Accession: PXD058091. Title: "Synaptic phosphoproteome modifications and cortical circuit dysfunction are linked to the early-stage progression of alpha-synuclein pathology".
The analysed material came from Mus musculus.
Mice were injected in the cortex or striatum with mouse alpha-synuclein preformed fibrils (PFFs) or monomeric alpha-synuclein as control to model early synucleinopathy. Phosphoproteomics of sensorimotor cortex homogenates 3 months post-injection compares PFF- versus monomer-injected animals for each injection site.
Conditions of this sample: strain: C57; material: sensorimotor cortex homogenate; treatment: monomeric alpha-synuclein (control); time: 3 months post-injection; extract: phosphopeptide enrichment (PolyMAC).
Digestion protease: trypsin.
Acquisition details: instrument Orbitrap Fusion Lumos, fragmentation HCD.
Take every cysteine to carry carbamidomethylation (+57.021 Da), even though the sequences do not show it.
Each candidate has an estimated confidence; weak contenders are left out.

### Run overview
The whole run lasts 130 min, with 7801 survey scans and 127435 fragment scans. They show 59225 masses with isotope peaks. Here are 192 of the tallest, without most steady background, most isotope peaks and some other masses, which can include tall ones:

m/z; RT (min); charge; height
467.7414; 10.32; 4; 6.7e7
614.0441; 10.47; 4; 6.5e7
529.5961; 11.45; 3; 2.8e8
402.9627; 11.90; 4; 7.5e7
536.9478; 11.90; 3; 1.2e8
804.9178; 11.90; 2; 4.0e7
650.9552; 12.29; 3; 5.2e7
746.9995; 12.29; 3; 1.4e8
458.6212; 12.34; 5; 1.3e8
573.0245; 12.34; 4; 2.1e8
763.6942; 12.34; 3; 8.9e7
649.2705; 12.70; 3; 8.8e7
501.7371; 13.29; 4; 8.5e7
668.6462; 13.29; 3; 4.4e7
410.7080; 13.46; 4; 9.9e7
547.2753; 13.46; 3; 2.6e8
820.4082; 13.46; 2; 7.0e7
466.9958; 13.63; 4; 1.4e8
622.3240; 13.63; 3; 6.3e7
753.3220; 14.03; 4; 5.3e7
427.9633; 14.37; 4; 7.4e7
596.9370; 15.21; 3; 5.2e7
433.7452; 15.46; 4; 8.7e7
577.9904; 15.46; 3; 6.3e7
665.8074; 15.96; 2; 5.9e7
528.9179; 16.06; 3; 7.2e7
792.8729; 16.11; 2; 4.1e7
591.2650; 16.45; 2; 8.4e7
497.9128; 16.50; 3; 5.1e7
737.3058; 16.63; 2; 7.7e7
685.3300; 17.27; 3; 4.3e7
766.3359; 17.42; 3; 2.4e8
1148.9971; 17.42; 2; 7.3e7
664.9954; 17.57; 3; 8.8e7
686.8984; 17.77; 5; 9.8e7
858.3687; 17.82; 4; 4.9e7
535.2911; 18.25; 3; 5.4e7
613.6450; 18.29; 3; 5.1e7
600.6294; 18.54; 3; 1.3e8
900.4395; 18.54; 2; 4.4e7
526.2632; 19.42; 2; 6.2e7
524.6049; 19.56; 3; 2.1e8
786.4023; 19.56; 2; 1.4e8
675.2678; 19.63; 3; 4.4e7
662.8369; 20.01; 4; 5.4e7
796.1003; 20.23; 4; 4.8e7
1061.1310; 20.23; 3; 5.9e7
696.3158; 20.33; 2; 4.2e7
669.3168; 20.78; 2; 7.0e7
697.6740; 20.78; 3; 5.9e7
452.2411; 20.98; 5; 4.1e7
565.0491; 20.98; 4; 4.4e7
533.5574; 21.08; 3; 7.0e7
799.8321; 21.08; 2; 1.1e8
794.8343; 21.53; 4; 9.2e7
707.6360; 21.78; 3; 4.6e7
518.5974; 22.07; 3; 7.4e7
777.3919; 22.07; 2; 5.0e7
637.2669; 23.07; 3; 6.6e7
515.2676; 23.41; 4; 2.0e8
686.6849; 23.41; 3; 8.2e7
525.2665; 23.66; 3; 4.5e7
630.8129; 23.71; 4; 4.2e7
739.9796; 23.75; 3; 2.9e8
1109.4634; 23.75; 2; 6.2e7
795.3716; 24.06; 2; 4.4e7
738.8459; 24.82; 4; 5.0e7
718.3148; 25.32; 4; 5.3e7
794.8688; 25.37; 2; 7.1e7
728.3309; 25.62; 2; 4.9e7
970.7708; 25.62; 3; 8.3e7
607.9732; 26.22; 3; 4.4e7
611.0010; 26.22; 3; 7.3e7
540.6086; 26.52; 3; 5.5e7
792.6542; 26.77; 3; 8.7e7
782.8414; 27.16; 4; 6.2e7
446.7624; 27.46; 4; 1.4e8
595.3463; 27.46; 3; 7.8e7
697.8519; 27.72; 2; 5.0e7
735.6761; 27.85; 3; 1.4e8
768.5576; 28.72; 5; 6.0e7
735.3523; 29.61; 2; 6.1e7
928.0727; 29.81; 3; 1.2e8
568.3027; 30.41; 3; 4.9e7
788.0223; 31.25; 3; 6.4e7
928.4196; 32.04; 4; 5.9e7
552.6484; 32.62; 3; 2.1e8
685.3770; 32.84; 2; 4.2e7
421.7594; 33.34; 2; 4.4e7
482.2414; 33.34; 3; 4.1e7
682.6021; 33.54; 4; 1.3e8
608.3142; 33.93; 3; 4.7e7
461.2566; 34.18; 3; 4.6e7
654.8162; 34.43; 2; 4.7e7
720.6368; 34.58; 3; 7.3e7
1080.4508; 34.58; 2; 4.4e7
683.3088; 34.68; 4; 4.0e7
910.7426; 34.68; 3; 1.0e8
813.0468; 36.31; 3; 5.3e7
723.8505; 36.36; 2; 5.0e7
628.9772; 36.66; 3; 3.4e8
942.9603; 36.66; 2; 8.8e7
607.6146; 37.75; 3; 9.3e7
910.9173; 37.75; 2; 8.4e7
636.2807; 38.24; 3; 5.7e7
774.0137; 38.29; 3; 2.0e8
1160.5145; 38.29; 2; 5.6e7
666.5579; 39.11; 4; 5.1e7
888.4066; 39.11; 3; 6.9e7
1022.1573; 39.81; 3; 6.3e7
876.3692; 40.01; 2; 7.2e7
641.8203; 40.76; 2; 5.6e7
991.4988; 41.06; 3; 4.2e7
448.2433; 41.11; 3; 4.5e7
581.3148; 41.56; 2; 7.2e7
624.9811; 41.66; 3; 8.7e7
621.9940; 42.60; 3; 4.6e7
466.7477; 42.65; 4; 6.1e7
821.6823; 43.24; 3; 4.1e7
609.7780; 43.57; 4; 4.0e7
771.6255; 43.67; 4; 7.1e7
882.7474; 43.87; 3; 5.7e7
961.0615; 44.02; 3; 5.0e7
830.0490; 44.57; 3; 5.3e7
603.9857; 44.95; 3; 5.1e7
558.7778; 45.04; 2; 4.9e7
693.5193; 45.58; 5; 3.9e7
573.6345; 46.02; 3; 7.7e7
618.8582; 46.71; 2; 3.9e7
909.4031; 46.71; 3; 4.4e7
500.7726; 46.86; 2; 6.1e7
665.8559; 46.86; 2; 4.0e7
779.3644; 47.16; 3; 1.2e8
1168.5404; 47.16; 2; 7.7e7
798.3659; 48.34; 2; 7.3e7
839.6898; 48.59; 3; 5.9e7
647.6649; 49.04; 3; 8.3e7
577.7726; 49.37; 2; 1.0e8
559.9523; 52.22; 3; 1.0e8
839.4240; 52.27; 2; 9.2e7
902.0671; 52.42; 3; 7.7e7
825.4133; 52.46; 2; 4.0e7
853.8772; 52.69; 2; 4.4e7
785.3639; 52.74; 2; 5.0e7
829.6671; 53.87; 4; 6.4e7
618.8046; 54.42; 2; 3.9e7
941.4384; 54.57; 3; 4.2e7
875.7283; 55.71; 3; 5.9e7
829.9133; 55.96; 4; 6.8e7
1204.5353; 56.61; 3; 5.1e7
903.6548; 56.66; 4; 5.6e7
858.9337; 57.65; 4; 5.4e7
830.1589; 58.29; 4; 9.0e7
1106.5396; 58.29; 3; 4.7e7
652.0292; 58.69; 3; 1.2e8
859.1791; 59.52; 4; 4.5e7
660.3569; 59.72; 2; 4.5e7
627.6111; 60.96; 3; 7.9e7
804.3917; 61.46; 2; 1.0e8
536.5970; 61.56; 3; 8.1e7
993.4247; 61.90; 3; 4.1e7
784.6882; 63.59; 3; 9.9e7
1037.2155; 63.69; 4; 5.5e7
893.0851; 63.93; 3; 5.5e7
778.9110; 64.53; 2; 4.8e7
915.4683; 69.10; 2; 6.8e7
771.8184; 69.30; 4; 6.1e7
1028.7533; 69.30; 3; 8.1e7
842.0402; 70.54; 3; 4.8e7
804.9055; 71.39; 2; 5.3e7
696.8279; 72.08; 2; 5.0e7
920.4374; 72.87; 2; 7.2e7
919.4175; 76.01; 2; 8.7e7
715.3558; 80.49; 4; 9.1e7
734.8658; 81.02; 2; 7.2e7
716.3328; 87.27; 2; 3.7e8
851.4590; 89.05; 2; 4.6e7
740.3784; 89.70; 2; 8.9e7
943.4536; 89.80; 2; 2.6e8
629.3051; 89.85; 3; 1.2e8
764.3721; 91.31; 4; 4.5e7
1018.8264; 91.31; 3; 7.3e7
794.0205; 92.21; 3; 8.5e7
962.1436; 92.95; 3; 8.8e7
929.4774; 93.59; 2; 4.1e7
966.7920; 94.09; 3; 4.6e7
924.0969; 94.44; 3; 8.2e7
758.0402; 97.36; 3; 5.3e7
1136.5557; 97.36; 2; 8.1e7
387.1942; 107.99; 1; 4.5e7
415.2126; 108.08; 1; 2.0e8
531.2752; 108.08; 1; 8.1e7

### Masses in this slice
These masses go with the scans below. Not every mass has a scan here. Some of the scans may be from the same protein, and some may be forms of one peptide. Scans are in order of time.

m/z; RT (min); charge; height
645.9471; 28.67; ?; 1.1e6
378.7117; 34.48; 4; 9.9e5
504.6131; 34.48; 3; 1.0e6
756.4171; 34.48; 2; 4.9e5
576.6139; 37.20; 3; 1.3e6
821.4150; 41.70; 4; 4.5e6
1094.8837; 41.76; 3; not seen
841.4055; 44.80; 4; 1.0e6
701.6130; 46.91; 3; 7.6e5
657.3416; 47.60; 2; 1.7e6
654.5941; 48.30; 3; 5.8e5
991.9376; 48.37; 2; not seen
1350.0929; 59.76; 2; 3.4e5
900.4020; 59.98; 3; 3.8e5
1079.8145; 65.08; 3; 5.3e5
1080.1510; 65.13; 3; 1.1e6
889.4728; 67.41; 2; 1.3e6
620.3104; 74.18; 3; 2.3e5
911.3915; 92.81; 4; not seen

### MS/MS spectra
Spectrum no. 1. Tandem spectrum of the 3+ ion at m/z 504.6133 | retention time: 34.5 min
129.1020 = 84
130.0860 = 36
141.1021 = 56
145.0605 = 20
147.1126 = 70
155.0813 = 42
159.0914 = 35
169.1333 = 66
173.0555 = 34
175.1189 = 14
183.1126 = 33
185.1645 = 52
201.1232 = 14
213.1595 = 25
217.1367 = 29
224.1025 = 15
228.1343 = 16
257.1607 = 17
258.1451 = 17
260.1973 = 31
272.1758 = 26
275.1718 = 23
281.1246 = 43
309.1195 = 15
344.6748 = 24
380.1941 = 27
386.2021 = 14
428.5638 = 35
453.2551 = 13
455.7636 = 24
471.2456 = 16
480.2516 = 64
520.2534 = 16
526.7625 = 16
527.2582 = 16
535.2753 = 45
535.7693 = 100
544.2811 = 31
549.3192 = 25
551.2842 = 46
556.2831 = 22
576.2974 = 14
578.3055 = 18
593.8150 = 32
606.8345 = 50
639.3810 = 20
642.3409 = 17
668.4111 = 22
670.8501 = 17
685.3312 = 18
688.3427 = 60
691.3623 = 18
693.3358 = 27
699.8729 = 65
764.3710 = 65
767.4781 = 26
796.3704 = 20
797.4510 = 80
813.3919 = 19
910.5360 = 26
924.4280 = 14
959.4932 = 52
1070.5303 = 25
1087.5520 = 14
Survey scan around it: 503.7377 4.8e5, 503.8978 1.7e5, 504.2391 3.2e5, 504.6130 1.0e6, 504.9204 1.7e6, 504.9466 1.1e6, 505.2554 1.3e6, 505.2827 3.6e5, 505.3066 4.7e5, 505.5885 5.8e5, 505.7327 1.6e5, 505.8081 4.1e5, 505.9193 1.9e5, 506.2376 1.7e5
What it could be:
1) IWDTTQKEHLLK | near certain, 99%
Source protein: WD repeat-containing protein 1 (Wdr1, O88342)
Fragment ions: y1-H2O (129.10), y1 (147.11), y11^2 (699.87), y10^2 (606.83), y1-NH3 (130.09), imm(W) (159.09), y2 (260.20), a2 (272.18), y6 (767.48), y9^2 (549.32), y5 (639.38), y11-NH3^2 (691.36)
Likely interfering peptide: GDGPVQGTIHFEQK, 3+, precursor 504.92. Ions: b2 (173.06), y2 (275.17), y4 (551.28), y5 (688.34), y8 (959.49), y9 (1087.55)

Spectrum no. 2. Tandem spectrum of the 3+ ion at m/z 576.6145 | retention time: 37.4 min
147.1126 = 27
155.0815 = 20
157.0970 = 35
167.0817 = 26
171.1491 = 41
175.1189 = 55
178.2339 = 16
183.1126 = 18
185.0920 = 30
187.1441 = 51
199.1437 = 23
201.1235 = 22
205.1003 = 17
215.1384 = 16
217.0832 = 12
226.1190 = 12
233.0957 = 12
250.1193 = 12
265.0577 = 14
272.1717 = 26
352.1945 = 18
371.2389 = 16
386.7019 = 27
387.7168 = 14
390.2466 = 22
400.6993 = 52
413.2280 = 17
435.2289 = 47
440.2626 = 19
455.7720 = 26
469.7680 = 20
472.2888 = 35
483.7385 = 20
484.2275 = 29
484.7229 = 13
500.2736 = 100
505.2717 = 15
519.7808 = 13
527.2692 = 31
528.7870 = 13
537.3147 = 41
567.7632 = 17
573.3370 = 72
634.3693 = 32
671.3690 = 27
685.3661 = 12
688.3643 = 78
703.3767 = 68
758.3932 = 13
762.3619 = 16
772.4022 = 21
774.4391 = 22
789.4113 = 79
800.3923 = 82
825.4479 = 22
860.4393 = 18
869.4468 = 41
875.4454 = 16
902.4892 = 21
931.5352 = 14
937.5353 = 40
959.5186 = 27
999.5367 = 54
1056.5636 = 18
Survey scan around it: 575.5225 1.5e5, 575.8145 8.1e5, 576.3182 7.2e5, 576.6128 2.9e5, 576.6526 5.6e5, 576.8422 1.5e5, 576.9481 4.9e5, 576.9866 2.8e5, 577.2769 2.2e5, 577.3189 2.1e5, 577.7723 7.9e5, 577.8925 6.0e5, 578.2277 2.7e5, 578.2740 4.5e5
What it could be:
1) VVTMAEPGAAS(+79.97)PPPPAR | near certain, 99%
Source protein: Transmembrane protein 145 (Tmem145, Q8C4U2)
Fragment ions: y11-H3PO4^2 (500.27), y1 (175.12), y11-H3PO4 (999.54), a2 (171.15), y5 (537.31), y6 (634.37), b2 (199.14), y10-H3PO4 (902.49), y4 (440.26), y7-H3PO4^2 (352.19), y8-H3PO4^2 (387.72), internal PGA (226.12)
Likely interfering peptide: KGEKDIPGLTDTTVPR, 3+, precursor 576.32. Ions: y2 (272.17), y3 (371.24), y4 (472.29), y5 (573.34), b6 (671.37), y6 (688.36), y7 (789.41), b8 (825.45), y9 (959.52), y10 (1056.56)

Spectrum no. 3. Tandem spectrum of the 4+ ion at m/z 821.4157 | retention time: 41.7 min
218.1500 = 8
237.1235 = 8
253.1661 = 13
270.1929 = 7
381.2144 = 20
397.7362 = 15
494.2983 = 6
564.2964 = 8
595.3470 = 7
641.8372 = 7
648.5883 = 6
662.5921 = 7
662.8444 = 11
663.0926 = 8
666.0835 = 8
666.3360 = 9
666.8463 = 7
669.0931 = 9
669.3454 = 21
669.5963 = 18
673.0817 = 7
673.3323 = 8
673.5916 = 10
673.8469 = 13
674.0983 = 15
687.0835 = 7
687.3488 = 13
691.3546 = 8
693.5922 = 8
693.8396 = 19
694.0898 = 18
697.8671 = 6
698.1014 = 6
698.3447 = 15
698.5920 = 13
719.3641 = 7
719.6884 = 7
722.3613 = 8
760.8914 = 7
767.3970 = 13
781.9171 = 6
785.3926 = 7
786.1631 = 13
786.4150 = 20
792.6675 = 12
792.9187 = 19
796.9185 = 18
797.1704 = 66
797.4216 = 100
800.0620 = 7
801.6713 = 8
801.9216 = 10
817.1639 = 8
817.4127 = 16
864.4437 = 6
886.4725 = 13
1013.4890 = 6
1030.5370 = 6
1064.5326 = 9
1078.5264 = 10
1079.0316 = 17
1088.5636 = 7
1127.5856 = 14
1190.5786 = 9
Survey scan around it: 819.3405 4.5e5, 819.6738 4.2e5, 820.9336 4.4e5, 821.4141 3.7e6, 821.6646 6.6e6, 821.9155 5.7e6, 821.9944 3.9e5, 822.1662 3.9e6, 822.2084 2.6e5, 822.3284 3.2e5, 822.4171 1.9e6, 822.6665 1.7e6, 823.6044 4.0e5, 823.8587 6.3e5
What it could be:
1) LRPTRTS(+79.97)SESIYSRPGSSIPGSPGHTIYAK | long shot, 30%
2) LRPT(+79.97)RTSSESIYSRPGSSIPGSPGHTIYAK | long shot, 10%
3) LRPTRT(+79.97)SSESIYSRPGSSIPGSPGHTIYAK | long shot, 10%
4) LRPTRTSSESIY(+79.97)SRPGSSIPGSPGHTIYAK | long shot, 10%
The doubt is over which residue is modified.
Source protein: a variant or close relative of Actin-binding LIM protein 1 (Ablim1, Q8K4G5), if the peptide is right
Fragment ions for the first candidate: precursor-H3PO4^4 M+2 (797.42), precursor-H3PO4^4 M+1 (797.17), y3 (381.21), precursor-H3PO4^4 (796.92), b19^2 M+1 (1079.03), precursor-NH3^4 M+1 (817.41), b7-H3PO4^2 (397.74), y11 (1127.59), b2-NH3 (253.17), y8 (886.47), b19^2 (1078.53), b22-NH3^2 (1190.58), precursor-NH3^4 (817.16), y2 (218.15), y11^2 (564.30), y5 (595.35), b2 (270.19), y4 (494.30), y10 (1030.54)

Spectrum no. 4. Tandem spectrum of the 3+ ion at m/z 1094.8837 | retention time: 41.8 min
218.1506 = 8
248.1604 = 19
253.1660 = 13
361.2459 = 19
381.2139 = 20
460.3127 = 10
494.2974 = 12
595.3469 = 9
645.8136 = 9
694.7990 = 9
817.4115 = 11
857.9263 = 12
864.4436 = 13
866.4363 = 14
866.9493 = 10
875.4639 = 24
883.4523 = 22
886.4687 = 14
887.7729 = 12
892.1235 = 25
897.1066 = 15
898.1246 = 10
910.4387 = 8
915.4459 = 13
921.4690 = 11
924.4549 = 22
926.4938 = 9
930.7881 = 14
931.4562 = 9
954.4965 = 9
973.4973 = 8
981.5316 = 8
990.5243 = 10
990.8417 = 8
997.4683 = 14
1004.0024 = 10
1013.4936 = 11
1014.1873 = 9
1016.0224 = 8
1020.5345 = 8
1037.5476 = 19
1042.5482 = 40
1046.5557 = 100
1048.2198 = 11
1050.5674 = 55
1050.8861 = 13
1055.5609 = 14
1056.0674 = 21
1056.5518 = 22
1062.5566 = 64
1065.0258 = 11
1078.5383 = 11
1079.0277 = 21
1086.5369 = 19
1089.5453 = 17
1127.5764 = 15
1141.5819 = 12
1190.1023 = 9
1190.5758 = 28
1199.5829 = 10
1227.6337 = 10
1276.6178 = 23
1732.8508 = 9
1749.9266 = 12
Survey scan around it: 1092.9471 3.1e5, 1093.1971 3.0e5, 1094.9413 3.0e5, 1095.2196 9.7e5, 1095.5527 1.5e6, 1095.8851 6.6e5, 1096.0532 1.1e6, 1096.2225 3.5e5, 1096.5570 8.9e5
What it could be:
1) LRPTRTSSESIY(+79.97)SRPGSSIPGSPGHTIYAK | long shot, 20%
2) LRPTRTS(+79.97)SESIYSRPGSSIPGSPGHTIYAK | long shot, 15%
3) LRPTRTSS(+79.97)ESIYSRPGSSIPGSPGHTIYAK | long shot, 15%
4) LRPT(+79.97)RTSSESIYSRPGSSIPGSPGHTIYAK | long shot, 10%
The doubt is over which residue is modified.
Source protein: a variant or close relative of Actin-binding LIM protein 1 (Ablim1, Q8K4G5), if the peptide is right
Fragment ions for the first candidate: b22-NH3^2 (1190.58), y3 (381.21), y11 (1127.58), y8 (886.47), b2-NH3 (253.17), b14^2 (857.93), y4 (494.30), b19^2 (1078.54), y10-NH3 (1013.49), y5 (595.35), y9 (973.50), y2 (218.15)

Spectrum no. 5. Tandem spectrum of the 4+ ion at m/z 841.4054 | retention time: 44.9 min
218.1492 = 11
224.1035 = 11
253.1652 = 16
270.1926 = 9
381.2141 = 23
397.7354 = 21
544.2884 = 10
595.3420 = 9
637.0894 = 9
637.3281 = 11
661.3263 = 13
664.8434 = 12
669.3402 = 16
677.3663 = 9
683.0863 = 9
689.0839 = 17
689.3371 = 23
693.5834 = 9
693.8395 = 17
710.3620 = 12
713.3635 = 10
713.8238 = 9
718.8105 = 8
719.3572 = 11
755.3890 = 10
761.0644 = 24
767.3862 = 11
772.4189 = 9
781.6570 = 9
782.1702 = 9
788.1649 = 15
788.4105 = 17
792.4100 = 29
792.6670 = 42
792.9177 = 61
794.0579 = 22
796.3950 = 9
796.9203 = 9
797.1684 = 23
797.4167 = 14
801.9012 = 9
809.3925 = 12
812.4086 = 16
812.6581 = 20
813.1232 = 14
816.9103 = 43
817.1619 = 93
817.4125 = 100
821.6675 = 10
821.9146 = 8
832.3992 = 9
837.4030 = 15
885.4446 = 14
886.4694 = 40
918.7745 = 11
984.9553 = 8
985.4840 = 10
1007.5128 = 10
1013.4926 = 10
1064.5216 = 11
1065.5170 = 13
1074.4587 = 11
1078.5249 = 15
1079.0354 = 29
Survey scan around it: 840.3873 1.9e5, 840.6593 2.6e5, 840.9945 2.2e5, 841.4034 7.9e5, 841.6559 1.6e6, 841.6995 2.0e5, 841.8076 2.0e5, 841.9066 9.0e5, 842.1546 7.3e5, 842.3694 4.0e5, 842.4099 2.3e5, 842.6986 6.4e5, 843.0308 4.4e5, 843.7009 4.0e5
What it could be: no reliable match

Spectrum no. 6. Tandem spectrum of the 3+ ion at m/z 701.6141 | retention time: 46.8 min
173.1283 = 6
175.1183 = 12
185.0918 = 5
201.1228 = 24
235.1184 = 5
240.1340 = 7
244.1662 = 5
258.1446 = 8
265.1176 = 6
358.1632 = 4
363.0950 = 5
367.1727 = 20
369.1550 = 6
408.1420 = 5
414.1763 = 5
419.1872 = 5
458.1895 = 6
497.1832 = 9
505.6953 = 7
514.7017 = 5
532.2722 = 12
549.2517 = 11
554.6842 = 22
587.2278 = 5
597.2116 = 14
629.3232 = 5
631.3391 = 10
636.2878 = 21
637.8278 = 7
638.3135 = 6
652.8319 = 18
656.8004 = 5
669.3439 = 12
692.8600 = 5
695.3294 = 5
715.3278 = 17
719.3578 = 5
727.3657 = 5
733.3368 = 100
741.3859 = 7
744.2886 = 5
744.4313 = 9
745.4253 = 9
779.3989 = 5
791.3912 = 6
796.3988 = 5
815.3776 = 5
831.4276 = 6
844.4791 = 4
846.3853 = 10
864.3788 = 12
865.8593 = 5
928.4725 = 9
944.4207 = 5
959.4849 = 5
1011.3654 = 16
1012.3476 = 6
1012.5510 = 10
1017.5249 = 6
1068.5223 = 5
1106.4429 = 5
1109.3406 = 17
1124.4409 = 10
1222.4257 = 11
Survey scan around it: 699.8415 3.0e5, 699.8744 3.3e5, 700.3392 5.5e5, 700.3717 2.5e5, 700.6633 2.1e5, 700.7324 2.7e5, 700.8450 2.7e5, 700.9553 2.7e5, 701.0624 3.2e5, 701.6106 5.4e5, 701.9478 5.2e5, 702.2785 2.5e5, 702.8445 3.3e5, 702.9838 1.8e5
What it could be:
1) QSS(+79.97)FPHCSDLMPSGSEEK | long shot, 35%
2) QSSFPHCS(+79.97)DLMPSGSEEK | long shot, 30%
3) QS(+79.97)SFPHCSDLMPSGSEEK | long shot, 25%
The doubt is over which residue is modified.
Source protein: Potassium voltage-gated channel subfamily A member 4 (Kcna4, Q61423)
Fragment ions for the first candidate: y7 (733.34), b9-H2O^2 (554.68), y6 (636.29), y7^2 (367.17), b9-NH3 (1109.34), y7-H2O (715.33), internal PHCSD (597.21), y8 (864.38), b10-NH3 (1222.43), y5 (549.25), y2-H2O (258.14), internal PSGSE (458.19), b9-H3PO4^2 (514.70), internal PSGSEE (587.23), internal CSD (363.10), y7-H2O^2 (358.16)

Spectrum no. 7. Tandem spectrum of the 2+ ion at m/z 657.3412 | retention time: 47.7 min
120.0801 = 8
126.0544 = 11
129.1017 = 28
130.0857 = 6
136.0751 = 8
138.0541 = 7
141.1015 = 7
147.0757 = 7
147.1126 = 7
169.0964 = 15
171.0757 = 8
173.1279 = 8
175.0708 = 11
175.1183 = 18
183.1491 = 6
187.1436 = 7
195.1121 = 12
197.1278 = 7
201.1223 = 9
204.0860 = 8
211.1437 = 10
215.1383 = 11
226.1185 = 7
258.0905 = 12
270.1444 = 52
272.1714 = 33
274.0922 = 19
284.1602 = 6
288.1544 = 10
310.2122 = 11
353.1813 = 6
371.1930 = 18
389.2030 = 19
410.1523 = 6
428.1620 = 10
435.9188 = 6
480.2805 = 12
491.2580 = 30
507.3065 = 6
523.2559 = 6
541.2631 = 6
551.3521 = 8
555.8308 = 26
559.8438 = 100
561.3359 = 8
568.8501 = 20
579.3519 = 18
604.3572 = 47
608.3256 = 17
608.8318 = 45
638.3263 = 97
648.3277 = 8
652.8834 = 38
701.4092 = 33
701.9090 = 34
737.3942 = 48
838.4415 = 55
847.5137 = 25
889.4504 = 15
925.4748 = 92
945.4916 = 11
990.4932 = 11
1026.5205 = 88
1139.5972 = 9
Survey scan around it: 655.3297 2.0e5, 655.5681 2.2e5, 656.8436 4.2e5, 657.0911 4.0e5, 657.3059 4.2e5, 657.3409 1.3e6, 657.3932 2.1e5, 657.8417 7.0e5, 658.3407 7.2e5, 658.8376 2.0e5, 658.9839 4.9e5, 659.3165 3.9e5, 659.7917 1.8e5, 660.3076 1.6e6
What it could be:
1) SSLTSTVFTTGGR | near certain, 99%
Source protein: Tenascin-R (Tnr, Q8BYI9)
Fragment ions: y6 (638.33), y9 (925.47), y10 (1026.52), y8 (838.44), b3-H2O (270.14), y7 (737.39), y5 (491.26), b4 (389.20), b4-H2O (371.19), y1 (175.12), internal LT (215.14), b2 (175.07), b3 (288.15), y11 (1139.60), internal SL (201.12), internal SL-CO (173.13), precursor-H2O^2 (648.33), imm(F) (120.08), internal LT-H2O (197.13), internal LT-CO (187.14), a2 (147.08)

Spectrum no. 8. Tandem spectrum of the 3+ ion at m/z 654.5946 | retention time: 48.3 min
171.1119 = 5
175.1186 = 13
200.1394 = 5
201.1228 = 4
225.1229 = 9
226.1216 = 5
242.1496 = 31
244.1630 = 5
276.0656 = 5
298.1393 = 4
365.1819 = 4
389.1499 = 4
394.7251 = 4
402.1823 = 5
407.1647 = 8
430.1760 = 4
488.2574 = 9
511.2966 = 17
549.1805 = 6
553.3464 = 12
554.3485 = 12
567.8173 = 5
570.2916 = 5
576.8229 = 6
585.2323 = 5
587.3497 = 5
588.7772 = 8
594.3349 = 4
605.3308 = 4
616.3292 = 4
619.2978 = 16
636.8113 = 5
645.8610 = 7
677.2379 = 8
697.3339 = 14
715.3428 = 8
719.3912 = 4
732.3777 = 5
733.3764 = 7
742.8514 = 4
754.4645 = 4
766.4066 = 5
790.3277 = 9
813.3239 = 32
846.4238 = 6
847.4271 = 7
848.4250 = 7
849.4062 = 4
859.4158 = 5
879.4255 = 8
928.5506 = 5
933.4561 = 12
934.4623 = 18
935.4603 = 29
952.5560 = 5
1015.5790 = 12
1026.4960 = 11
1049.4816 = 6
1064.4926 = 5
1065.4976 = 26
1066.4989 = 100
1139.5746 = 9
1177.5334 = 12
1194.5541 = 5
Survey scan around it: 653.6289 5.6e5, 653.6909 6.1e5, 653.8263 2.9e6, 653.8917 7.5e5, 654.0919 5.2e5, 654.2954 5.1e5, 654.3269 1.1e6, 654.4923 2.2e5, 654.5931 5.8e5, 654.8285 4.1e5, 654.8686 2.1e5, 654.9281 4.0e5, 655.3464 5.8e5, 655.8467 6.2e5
What it could be:
1) DCLCQLCAQPMSSS(+79.97)PK | likely, 65%
2) DCLCQLCAQPMS(+79.97)SSPK | long shot, 10%
3) DCLCQLCAQPMSS(+79.97)SPK | long shot, 10%
The doubt is over which residue is modified.
Source protein: Actin-binding LIM protein 1 (Ablim1, Q8K4G5)
Fragment ions for the first candidate: y7 (813.32), b6 (790.33), y7^2 (407.16), y7-H3PO4 (715.34), b5 (677.24), b4 (549.18), b2 (276.07), y2 (244.16), y5 (585.23), b3 (389.15)
Likely interfering peptide: AVLFCLSEDKK, 2+, precursor 655.35. Ions: b2 (171.11), y6 (719.39), y7 (879.43), y8 (1026.50), y9 (1139.57)

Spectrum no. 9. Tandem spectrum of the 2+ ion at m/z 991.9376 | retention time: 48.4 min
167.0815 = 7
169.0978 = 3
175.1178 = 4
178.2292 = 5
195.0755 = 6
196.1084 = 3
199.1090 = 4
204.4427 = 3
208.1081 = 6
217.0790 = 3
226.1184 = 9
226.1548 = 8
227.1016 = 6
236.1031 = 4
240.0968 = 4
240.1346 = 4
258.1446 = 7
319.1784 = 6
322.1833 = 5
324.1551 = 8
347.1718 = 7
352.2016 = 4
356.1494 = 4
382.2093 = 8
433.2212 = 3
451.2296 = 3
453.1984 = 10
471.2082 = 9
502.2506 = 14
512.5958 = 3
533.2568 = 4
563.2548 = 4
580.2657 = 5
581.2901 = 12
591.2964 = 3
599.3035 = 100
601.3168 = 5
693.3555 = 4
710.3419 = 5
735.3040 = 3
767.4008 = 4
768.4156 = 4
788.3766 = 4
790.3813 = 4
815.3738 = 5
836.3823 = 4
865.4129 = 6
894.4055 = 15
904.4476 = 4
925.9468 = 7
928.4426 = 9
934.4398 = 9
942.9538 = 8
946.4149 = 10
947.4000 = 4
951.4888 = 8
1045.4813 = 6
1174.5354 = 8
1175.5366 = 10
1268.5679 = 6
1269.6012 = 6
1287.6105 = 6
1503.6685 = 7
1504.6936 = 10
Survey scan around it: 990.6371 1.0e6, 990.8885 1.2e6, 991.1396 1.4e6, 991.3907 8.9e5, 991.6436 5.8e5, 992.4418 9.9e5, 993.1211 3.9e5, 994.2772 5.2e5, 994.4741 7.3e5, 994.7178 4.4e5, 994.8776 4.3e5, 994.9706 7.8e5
What it could be:
1) S(+79.97)SPKSEIEVMSEPPEEK | likely, 65%
2) SS(+79.97)PKSEIEVMSEPPEEK | long shot, 30%
The doubt is over which residue is modified.
Source protein: SLIT-ROBO Rho GTPase-activating protein 2 (Srgap2, Q91Z67)
Fragment ions for the first candidate: y5 (599.30), y4 (502.25), y5-H2O (581.29), y8 (946.41), y10 M+1 (1175.54), internal EPPE (453.20), internal EPP (324.16), y10 (1174.54), precursor-H3PO4^2 (942.95), b4-H3PO4 (382.21), internal PK (226.15), y2-H2O (258.14), y13 (1503.67), y11-H2O (1269.60), y11 (1287.61), internal EP (227.10), y9 (1045.48), y6-H2O (710.34), y7 (815.37), internal EP-CO (199.11), internal SE (217.08)

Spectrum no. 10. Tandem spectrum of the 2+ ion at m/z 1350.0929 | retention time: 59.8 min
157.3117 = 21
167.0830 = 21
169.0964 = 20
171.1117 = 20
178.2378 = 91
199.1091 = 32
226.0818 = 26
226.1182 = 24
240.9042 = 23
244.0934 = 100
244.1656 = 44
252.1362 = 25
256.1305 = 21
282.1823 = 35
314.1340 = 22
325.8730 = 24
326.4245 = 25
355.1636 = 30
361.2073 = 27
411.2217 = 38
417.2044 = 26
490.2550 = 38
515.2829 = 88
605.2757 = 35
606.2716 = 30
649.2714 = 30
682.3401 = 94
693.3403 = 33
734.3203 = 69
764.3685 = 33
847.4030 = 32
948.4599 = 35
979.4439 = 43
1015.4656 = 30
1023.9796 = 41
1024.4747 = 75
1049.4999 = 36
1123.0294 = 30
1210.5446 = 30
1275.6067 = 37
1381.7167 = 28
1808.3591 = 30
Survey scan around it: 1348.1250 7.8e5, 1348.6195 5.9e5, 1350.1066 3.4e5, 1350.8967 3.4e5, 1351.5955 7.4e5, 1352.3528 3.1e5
What it could be:
1) ENIPTPALESTES(+79.97)SNTTIEDEDVK | toss-up, 40%
2) ENIPTPALES(+79.97)TESSNTTIEDEDVK | long shot, 15%
3) ENIPTPALESTESS(+79.97)NTTIEDEDVK | long shot, 15%
4) ENIPTPALEST(+79.97)ESSNTTIEDEDVK | long shot, 10%
The doubt is over which residue is modified.
Source protein: Calcium/calmodulin-dependent protein kinase II, delta (Camk2d, F6RWZ9)
Fragment ions for the first candidate: b2 (244.09), y19-H3PO4^2 M+1 (1024.47), y6 (734.32), y19-H3PO4^2 (1023.98), y4 (490.26), internal PALE (411.22), y9 (1049.50), internal PAL (282.18), y8 (948.46), y5 (605.28), y7 (847.40), y21-H3PO4^2 (1123.03), y3 (361.21), b2-H2O (226.08)

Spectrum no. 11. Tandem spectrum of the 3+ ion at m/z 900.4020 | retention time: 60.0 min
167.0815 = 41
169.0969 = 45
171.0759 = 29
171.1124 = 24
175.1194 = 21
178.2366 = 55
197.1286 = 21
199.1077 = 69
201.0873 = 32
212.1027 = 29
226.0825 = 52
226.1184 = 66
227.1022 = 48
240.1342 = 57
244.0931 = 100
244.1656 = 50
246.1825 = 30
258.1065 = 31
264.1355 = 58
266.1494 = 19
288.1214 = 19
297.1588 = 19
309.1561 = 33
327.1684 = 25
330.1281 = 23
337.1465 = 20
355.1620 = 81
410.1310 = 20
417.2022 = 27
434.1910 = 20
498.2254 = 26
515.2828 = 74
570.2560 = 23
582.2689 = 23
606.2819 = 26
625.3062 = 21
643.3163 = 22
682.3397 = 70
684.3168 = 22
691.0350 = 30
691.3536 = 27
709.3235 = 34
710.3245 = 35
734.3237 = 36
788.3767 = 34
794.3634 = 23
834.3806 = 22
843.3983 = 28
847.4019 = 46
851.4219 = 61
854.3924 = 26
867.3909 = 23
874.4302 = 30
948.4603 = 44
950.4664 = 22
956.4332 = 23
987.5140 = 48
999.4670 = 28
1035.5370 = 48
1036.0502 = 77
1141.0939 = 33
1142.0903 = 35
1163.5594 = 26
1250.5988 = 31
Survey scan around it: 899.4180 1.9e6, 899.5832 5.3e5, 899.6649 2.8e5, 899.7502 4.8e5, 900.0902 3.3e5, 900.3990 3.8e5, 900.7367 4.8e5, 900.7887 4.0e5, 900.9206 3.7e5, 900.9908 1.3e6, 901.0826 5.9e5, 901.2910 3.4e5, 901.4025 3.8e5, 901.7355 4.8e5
What it could be:
1) ENIPT(+79.97)PALESTESSNTTIEDEDVK | toss-up, 55%
2) ENIPTPALESTES(+79.97)SNTTIEDEDVK | long shot, 15%
3) ENIPTPALES(+79.97)TESSNTTIEDEDVK | long shot, 5%
4) ENIPTPALEST(+79.97)ESSNTTIEDEDVK | long shot, 5%
The doubt is over which residue is modified.
Source protein: Calcium/calmodulin-dependent protein kinase II, delta (Camk2d, F6RWZ9)
Fragment ions for the first candidate: b2 (244.09), b2-H2O (226.08), y7 (847.40), y8 (948.46), y6 (734.32), y11 (1250.60), y2 (246.18), y10 (1163.56), y10^2 (582.27)

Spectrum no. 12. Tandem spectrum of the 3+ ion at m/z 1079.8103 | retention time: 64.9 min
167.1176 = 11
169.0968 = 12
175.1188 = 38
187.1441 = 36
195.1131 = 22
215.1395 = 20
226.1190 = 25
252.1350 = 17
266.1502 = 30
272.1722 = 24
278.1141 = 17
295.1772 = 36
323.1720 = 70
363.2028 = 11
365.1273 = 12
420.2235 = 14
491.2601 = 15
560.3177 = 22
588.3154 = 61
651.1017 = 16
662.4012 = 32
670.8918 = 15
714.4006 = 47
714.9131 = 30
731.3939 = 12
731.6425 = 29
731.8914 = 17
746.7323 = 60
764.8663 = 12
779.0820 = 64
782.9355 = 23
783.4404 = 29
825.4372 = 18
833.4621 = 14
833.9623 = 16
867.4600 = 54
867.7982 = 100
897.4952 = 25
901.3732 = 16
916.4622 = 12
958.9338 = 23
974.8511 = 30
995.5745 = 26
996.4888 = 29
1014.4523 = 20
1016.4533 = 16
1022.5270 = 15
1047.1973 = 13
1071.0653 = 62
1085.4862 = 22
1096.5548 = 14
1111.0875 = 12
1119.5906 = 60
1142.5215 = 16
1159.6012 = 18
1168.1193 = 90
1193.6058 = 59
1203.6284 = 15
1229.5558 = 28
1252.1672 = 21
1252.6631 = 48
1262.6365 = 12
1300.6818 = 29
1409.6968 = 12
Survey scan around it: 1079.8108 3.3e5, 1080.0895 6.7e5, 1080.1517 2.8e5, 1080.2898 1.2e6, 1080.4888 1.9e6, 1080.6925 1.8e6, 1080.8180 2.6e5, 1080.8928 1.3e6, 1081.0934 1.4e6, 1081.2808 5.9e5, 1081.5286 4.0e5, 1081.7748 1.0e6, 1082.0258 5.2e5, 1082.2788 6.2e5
What it could be:
1) TLYNVEEEDNTPSTHFS(+79.97)PPSSPSMVVHR | very likely, 90%
Source protein: Metabotropic glutamate receptor 1 (Grm1, P97772)
Fragment ions: y11 (1193.61), y1 (175.12), a2 (187.14), b2 (215.14), y7 (825.44), y10 (1096.55), y13-H3PO4 (1409.70), y12-H3PO4 (1262.64)

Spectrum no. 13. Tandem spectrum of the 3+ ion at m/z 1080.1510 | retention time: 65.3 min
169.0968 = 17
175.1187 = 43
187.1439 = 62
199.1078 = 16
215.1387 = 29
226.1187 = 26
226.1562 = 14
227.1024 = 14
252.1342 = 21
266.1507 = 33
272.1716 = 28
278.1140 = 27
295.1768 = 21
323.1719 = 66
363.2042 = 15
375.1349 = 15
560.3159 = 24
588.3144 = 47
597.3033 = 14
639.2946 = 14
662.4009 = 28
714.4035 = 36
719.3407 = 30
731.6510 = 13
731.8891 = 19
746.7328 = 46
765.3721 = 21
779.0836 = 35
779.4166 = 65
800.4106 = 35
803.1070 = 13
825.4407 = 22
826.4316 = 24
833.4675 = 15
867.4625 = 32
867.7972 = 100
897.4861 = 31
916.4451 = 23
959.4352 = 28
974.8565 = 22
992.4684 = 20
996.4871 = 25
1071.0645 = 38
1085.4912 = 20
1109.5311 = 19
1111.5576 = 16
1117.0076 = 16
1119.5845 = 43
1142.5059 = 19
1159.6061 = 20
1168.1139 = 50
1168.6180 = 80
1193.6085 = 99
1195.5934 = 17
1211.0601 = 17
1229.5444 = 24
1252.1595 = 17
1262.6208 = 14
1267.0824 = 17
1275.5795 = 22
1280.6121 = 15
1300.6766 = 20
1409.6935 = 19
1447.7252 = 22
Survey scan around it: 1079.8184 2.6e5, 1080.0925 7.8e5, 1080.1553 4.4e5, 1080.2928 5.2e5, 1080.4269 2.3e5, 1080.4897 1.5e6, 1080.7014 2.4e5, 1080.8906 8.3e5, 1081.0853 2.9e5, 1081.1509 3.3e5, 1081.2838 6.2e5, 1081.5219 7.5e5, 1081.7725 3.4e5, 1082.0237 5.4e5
What it could be:
1) TLYNVEEEDNTPSTHFS(+79.97)PPSSPSMVVHR as its M+1 isotope | toss-up, 50%
Source protein: Metabotropic glutamate receptor 1 (Grm1, P97772), if the peptide is right
Fragment ions: y11 (1193.61), a2 (187.14), y1 (175.12), b2 (215.14), y17-H3PO4^2 (916.45), y7 (825.44), y13-H3PO4 (1409.69), y12-H3PO4 (1262.62), y11^2 (597.30)

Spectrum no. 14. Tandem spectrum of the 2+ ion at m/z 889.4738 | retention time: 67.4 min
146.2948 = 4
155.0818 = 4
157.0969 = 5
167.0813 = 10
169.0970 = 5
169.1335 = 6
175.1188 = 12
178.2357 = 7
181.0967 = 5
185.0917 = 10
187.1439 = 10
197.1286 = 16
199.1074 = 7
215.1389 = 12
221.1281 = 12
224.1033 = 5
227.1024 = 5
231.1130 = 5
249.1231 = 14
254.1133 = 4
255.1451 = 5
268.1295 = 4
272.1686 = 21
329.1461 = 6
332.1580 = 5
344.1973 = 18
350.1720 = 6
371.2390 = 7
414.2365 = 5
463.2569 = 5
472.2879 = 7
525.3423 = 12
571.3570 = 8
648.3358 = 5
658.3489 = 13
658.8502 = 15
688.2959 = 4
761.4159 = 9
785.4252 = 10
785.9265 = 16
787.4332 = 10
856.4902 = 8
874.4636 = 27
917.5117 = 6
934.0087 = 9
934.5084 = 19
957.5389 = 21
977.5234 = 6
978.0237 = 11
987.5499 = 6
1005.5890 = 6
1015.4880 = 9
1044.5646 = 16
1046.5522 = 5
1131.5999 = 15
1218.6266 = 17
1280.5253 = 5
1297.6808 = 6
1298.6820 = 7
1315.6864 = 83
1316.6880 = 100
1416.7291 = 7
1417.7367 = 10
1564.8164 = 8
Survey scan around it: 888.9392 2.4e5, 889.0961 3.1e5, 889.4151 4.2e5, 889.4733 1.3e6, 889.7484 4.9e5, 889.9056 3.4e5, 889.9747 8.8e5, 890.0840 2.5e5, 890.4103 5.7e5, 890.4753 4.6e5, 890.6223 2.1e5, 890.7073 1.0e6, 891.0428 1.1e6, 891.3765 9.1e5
What it could be:
1) ITFTPSSGISSEVTVPR | near certain, 99%
Source protein: Tenascin-R (Tnr, Q8BYI9)
Fragment ions: y13 M+1 (1316.69), y13 (1315.69), y8 (874.46), y2 (272.17), b3-H2O (344.20), y12 (1218.63), y10 (1044.56), b2-H2O (197.13), y13^2 M+1 (658.85), y11 (1131.60), internal TF (249.12), y13^2 (658.35), b2 (215.14), y1 (175.12), internal TF-CO (221.13), y14 M+1 (1417.74), internal PS (185.09), internal PS-H2O (167.08), y7 (787.43), a2 (187.14), y5 (571.36), y14 (1416.73), internal TP (199.11), y13-H2O M+1 (1298.68), y3 (371.24), y4 (472.29), internal PSSG (329.15), internal TFT (350.17), y13-H2O (1297.68), y9 (987.55), internal TP-H2O (181.10), b4 (463.26), y2-NH3 (255.15), internal TF-H2O (231.11), internal TFT-H2O (332.16), internal PS-CO (157.10)

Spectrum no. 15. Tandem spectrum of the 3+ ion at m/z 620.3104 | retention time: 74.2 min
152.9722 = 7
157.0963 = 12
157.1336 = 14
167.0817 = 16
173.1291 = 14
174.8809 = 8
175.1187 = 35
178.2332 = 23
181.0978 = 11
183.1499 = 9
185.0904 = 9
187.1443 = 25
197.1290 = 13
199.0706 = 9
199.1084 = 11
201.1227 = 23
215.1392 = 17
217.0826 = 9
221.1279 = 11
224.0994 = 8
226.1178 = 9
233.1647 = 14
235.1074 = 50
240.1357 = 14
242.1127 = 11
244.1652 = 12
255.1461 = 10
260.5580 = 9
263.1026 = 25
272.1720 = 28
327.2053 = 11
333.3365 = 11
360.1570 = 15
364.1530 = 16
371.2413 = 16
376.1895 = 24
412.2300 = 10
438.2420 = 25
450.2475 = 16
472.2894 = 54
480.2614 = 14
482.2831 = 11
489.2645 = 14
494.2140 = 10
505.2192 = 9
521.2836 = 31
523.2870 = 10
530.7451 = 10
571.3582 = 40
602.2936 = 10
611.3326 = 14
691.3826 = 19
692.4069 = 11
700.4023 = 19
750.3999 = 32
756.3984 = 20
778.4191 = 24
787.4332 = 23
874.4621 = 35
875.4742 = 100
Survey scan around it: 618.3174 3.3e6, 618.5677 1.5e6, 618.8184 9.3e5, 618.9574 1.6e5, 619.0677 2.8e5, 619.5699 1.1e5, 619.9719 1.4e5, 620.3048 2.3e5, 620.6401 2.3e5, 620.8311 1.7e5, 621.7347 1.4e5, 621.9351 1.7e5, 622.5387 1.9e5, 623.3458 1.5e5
What it could be:
1) ITFT(+79.97)PSSGISSEVTVPR as its M+1 isotope | toss-up, 60%
2) ITFTPS(+79.97)SGISSEVTVPR as its M+1 isotope | long shot, 20%
3) ITFTPSS(+79.97)GISSEVTVPR as its M+1 isotope | long shot, 15%
The doubt is over which residue is modified.
Source protein: Tenascin-R (Tnr, Q8BYI9)
Fragment ions for the first candidate: y4 (472.29), y5 (571.36), y8 (874.46), y1 (175.12), y2 (272.17), a2 (187.14), y7 (787.43), y6 (700.40), b2 (215.14), y3 (371.24), b2-H2O (197.13), y2-NH3 (255.15)

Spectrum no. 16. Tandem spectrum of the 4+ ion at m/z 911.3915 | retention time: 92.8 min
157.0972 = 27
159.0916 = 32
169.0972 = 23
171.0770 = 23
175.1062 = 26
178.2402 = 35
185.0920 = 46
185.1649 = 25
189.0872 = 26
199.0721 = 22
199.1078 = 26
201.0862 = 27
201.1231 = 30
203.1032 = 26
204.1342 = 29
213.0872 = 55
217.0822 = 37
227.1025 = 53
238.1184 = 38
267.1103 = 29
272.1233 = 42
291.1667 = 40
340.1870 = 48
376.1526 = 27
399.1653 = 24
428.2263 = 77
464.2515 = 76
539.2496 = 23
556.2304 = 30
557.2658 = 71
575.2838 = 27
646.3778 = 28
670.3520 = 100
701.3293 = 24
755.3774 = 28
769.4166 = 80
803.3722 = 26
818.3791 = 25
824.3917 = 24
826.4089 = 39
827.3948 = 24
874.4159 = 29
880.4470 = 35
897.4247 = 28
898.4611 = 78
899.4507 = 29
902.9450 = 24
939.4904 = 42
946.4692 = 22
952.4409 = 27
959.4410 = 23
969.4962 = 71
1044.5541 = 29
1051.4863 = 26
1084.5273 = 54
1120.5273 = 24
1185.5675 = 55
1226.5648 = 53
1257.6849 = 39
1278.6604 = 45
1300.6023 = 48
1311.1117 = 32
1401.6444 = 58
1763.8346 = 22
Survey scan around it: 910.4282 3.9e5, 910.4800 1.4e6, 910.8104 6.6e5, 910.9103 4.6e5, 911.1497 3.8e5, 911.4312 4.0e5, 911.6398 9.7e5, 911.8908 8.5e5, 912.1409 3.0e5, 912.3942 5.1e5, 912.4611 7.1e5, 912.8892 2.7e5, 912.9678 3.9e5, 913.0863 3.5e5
What it could be:
1) TTSTSNPS(+79.97)S(+79.97)PAPDWYKDFVTDTDAEVLEHSGK | toss-up, 40%
2) TTSTS(+79.97)NPSS(+79.97)PAPDWYKDFVTDTDAEVLEHSGK | long shot, 15%
3) TTS(+79.97)TSNPSS(+79.97)PAPDWYKDFVTDTDAEVLEHSGK | long shot, 15%
The doubt is over which residue is modified.
Source protein: Transcriptional regulator ATRX (Atrx, Q61687), if the peptide is right
Fragment ions for the first candidate: y6 (670.35), y7 (769.42), y8 (898.46), y4 (428.23), y5 (557.27), y9 (969.50), y13 (1401.64), y11 (1185.57), internal PD (213.09), y10 (1084.53), y21^2 (1226.56), y12 (1300.60), b2-H2O (185.09), b3-H2O (272.12), y3 (291.17), internal TD (217.08), y8-H2O (880.45), imm(W) (159.09), internal VT (201.12), internal EH (267.11), y2 (204.13), internal AE (201.09), a2 (175.11), internal TS (189.09), b2 (203.10), y13^2 (701.33), internal PDW (399.17), y19^2 (1120.53), y15^2 (824.39), internal PA (169.10), internal TS-H2O (171.08), y5-H2O (539.25), internal TD-H2O (199.07)

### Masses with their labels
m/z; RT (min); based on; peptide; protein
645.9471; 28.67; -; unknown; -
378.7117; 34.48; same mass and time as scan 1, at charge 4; IWDTTQKEHLLK; Wdr1
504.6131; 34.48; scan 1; IWDTTQKEHLLK; Wdr1
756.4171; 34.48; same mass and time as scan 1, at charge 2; IWDTTQKEHLLK; Wdr1
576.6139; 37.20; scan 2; VVTMAEPGAAS(+79.97)PPPPAR; Tmem145
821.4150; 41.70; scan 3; LRPTRTS(+79.97)SESIYSRPGSSIPGSPGHTIYAK (only a guess); a variant or close relative of Ablim1, if the peptide is right
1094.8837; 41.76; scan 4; LRPTRTSSESIY(+79.97)SRPGSSIPGSPGHTIYAK (only a guess); a variant or close relative of Ablim1, if the peptide is right
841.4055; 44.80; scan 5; unknown; -
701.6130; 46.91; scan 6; QSS(+79.97)FPHCSDLMPSGSEEK (site uncertain); Kcna4
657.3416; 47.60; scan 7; SSLTSTVFTTGGR; Tnr
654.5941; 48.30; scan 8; DCLCQLCAQPMSSS(+79.97)PK (site uncertain); Ablim1
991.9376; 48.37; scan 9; S(+79.97)SPKSEIEVMSEPPEEK (site uncertain); Srgap2
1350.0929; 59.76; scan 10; ENIPTPALESTES(+79.97)SNTTIEDEDVK (site uncertain); Camk2d
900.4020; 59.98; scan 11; ENIPT(+79.97)PALESTESSNTTIEDEDVK (site uncertain); Camk2d
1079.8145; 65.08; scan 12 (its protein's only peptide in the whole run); TLYNVEEEDNTPSTHFS(+79.97)PPSSPSMVVHR; Grm1 (rests on one peptide)
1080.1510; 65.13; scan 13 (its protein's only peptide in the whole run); TLYNVEEEDNTPSTHFS(+79.97)PPSSPSMVVHR as its M+1 isotope (uncertain); Grm1, if the peptide is right (rests on one peptide)
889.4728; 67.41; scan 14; ITFTPSSGISSEVTVPR; Tnr
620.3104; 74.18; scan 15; ITFT(+79.97)PSSGISSEVTVPR as its M+1 isotope (site uncertain); Tnr
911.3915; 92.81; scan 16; TTSTSNPS(+79.97)S(+79.97)PAPDWYKDFVTDTDAEVLEHSGK (only a guess); Atrx, if the peptide is right

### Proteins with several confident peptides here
- Scans 7, 14 and 15: 2 peptides of Tenascin-R (Tnr, Q8BYI9). These scans cover residues 718-734 and 1118-1130 of its 1358 residues.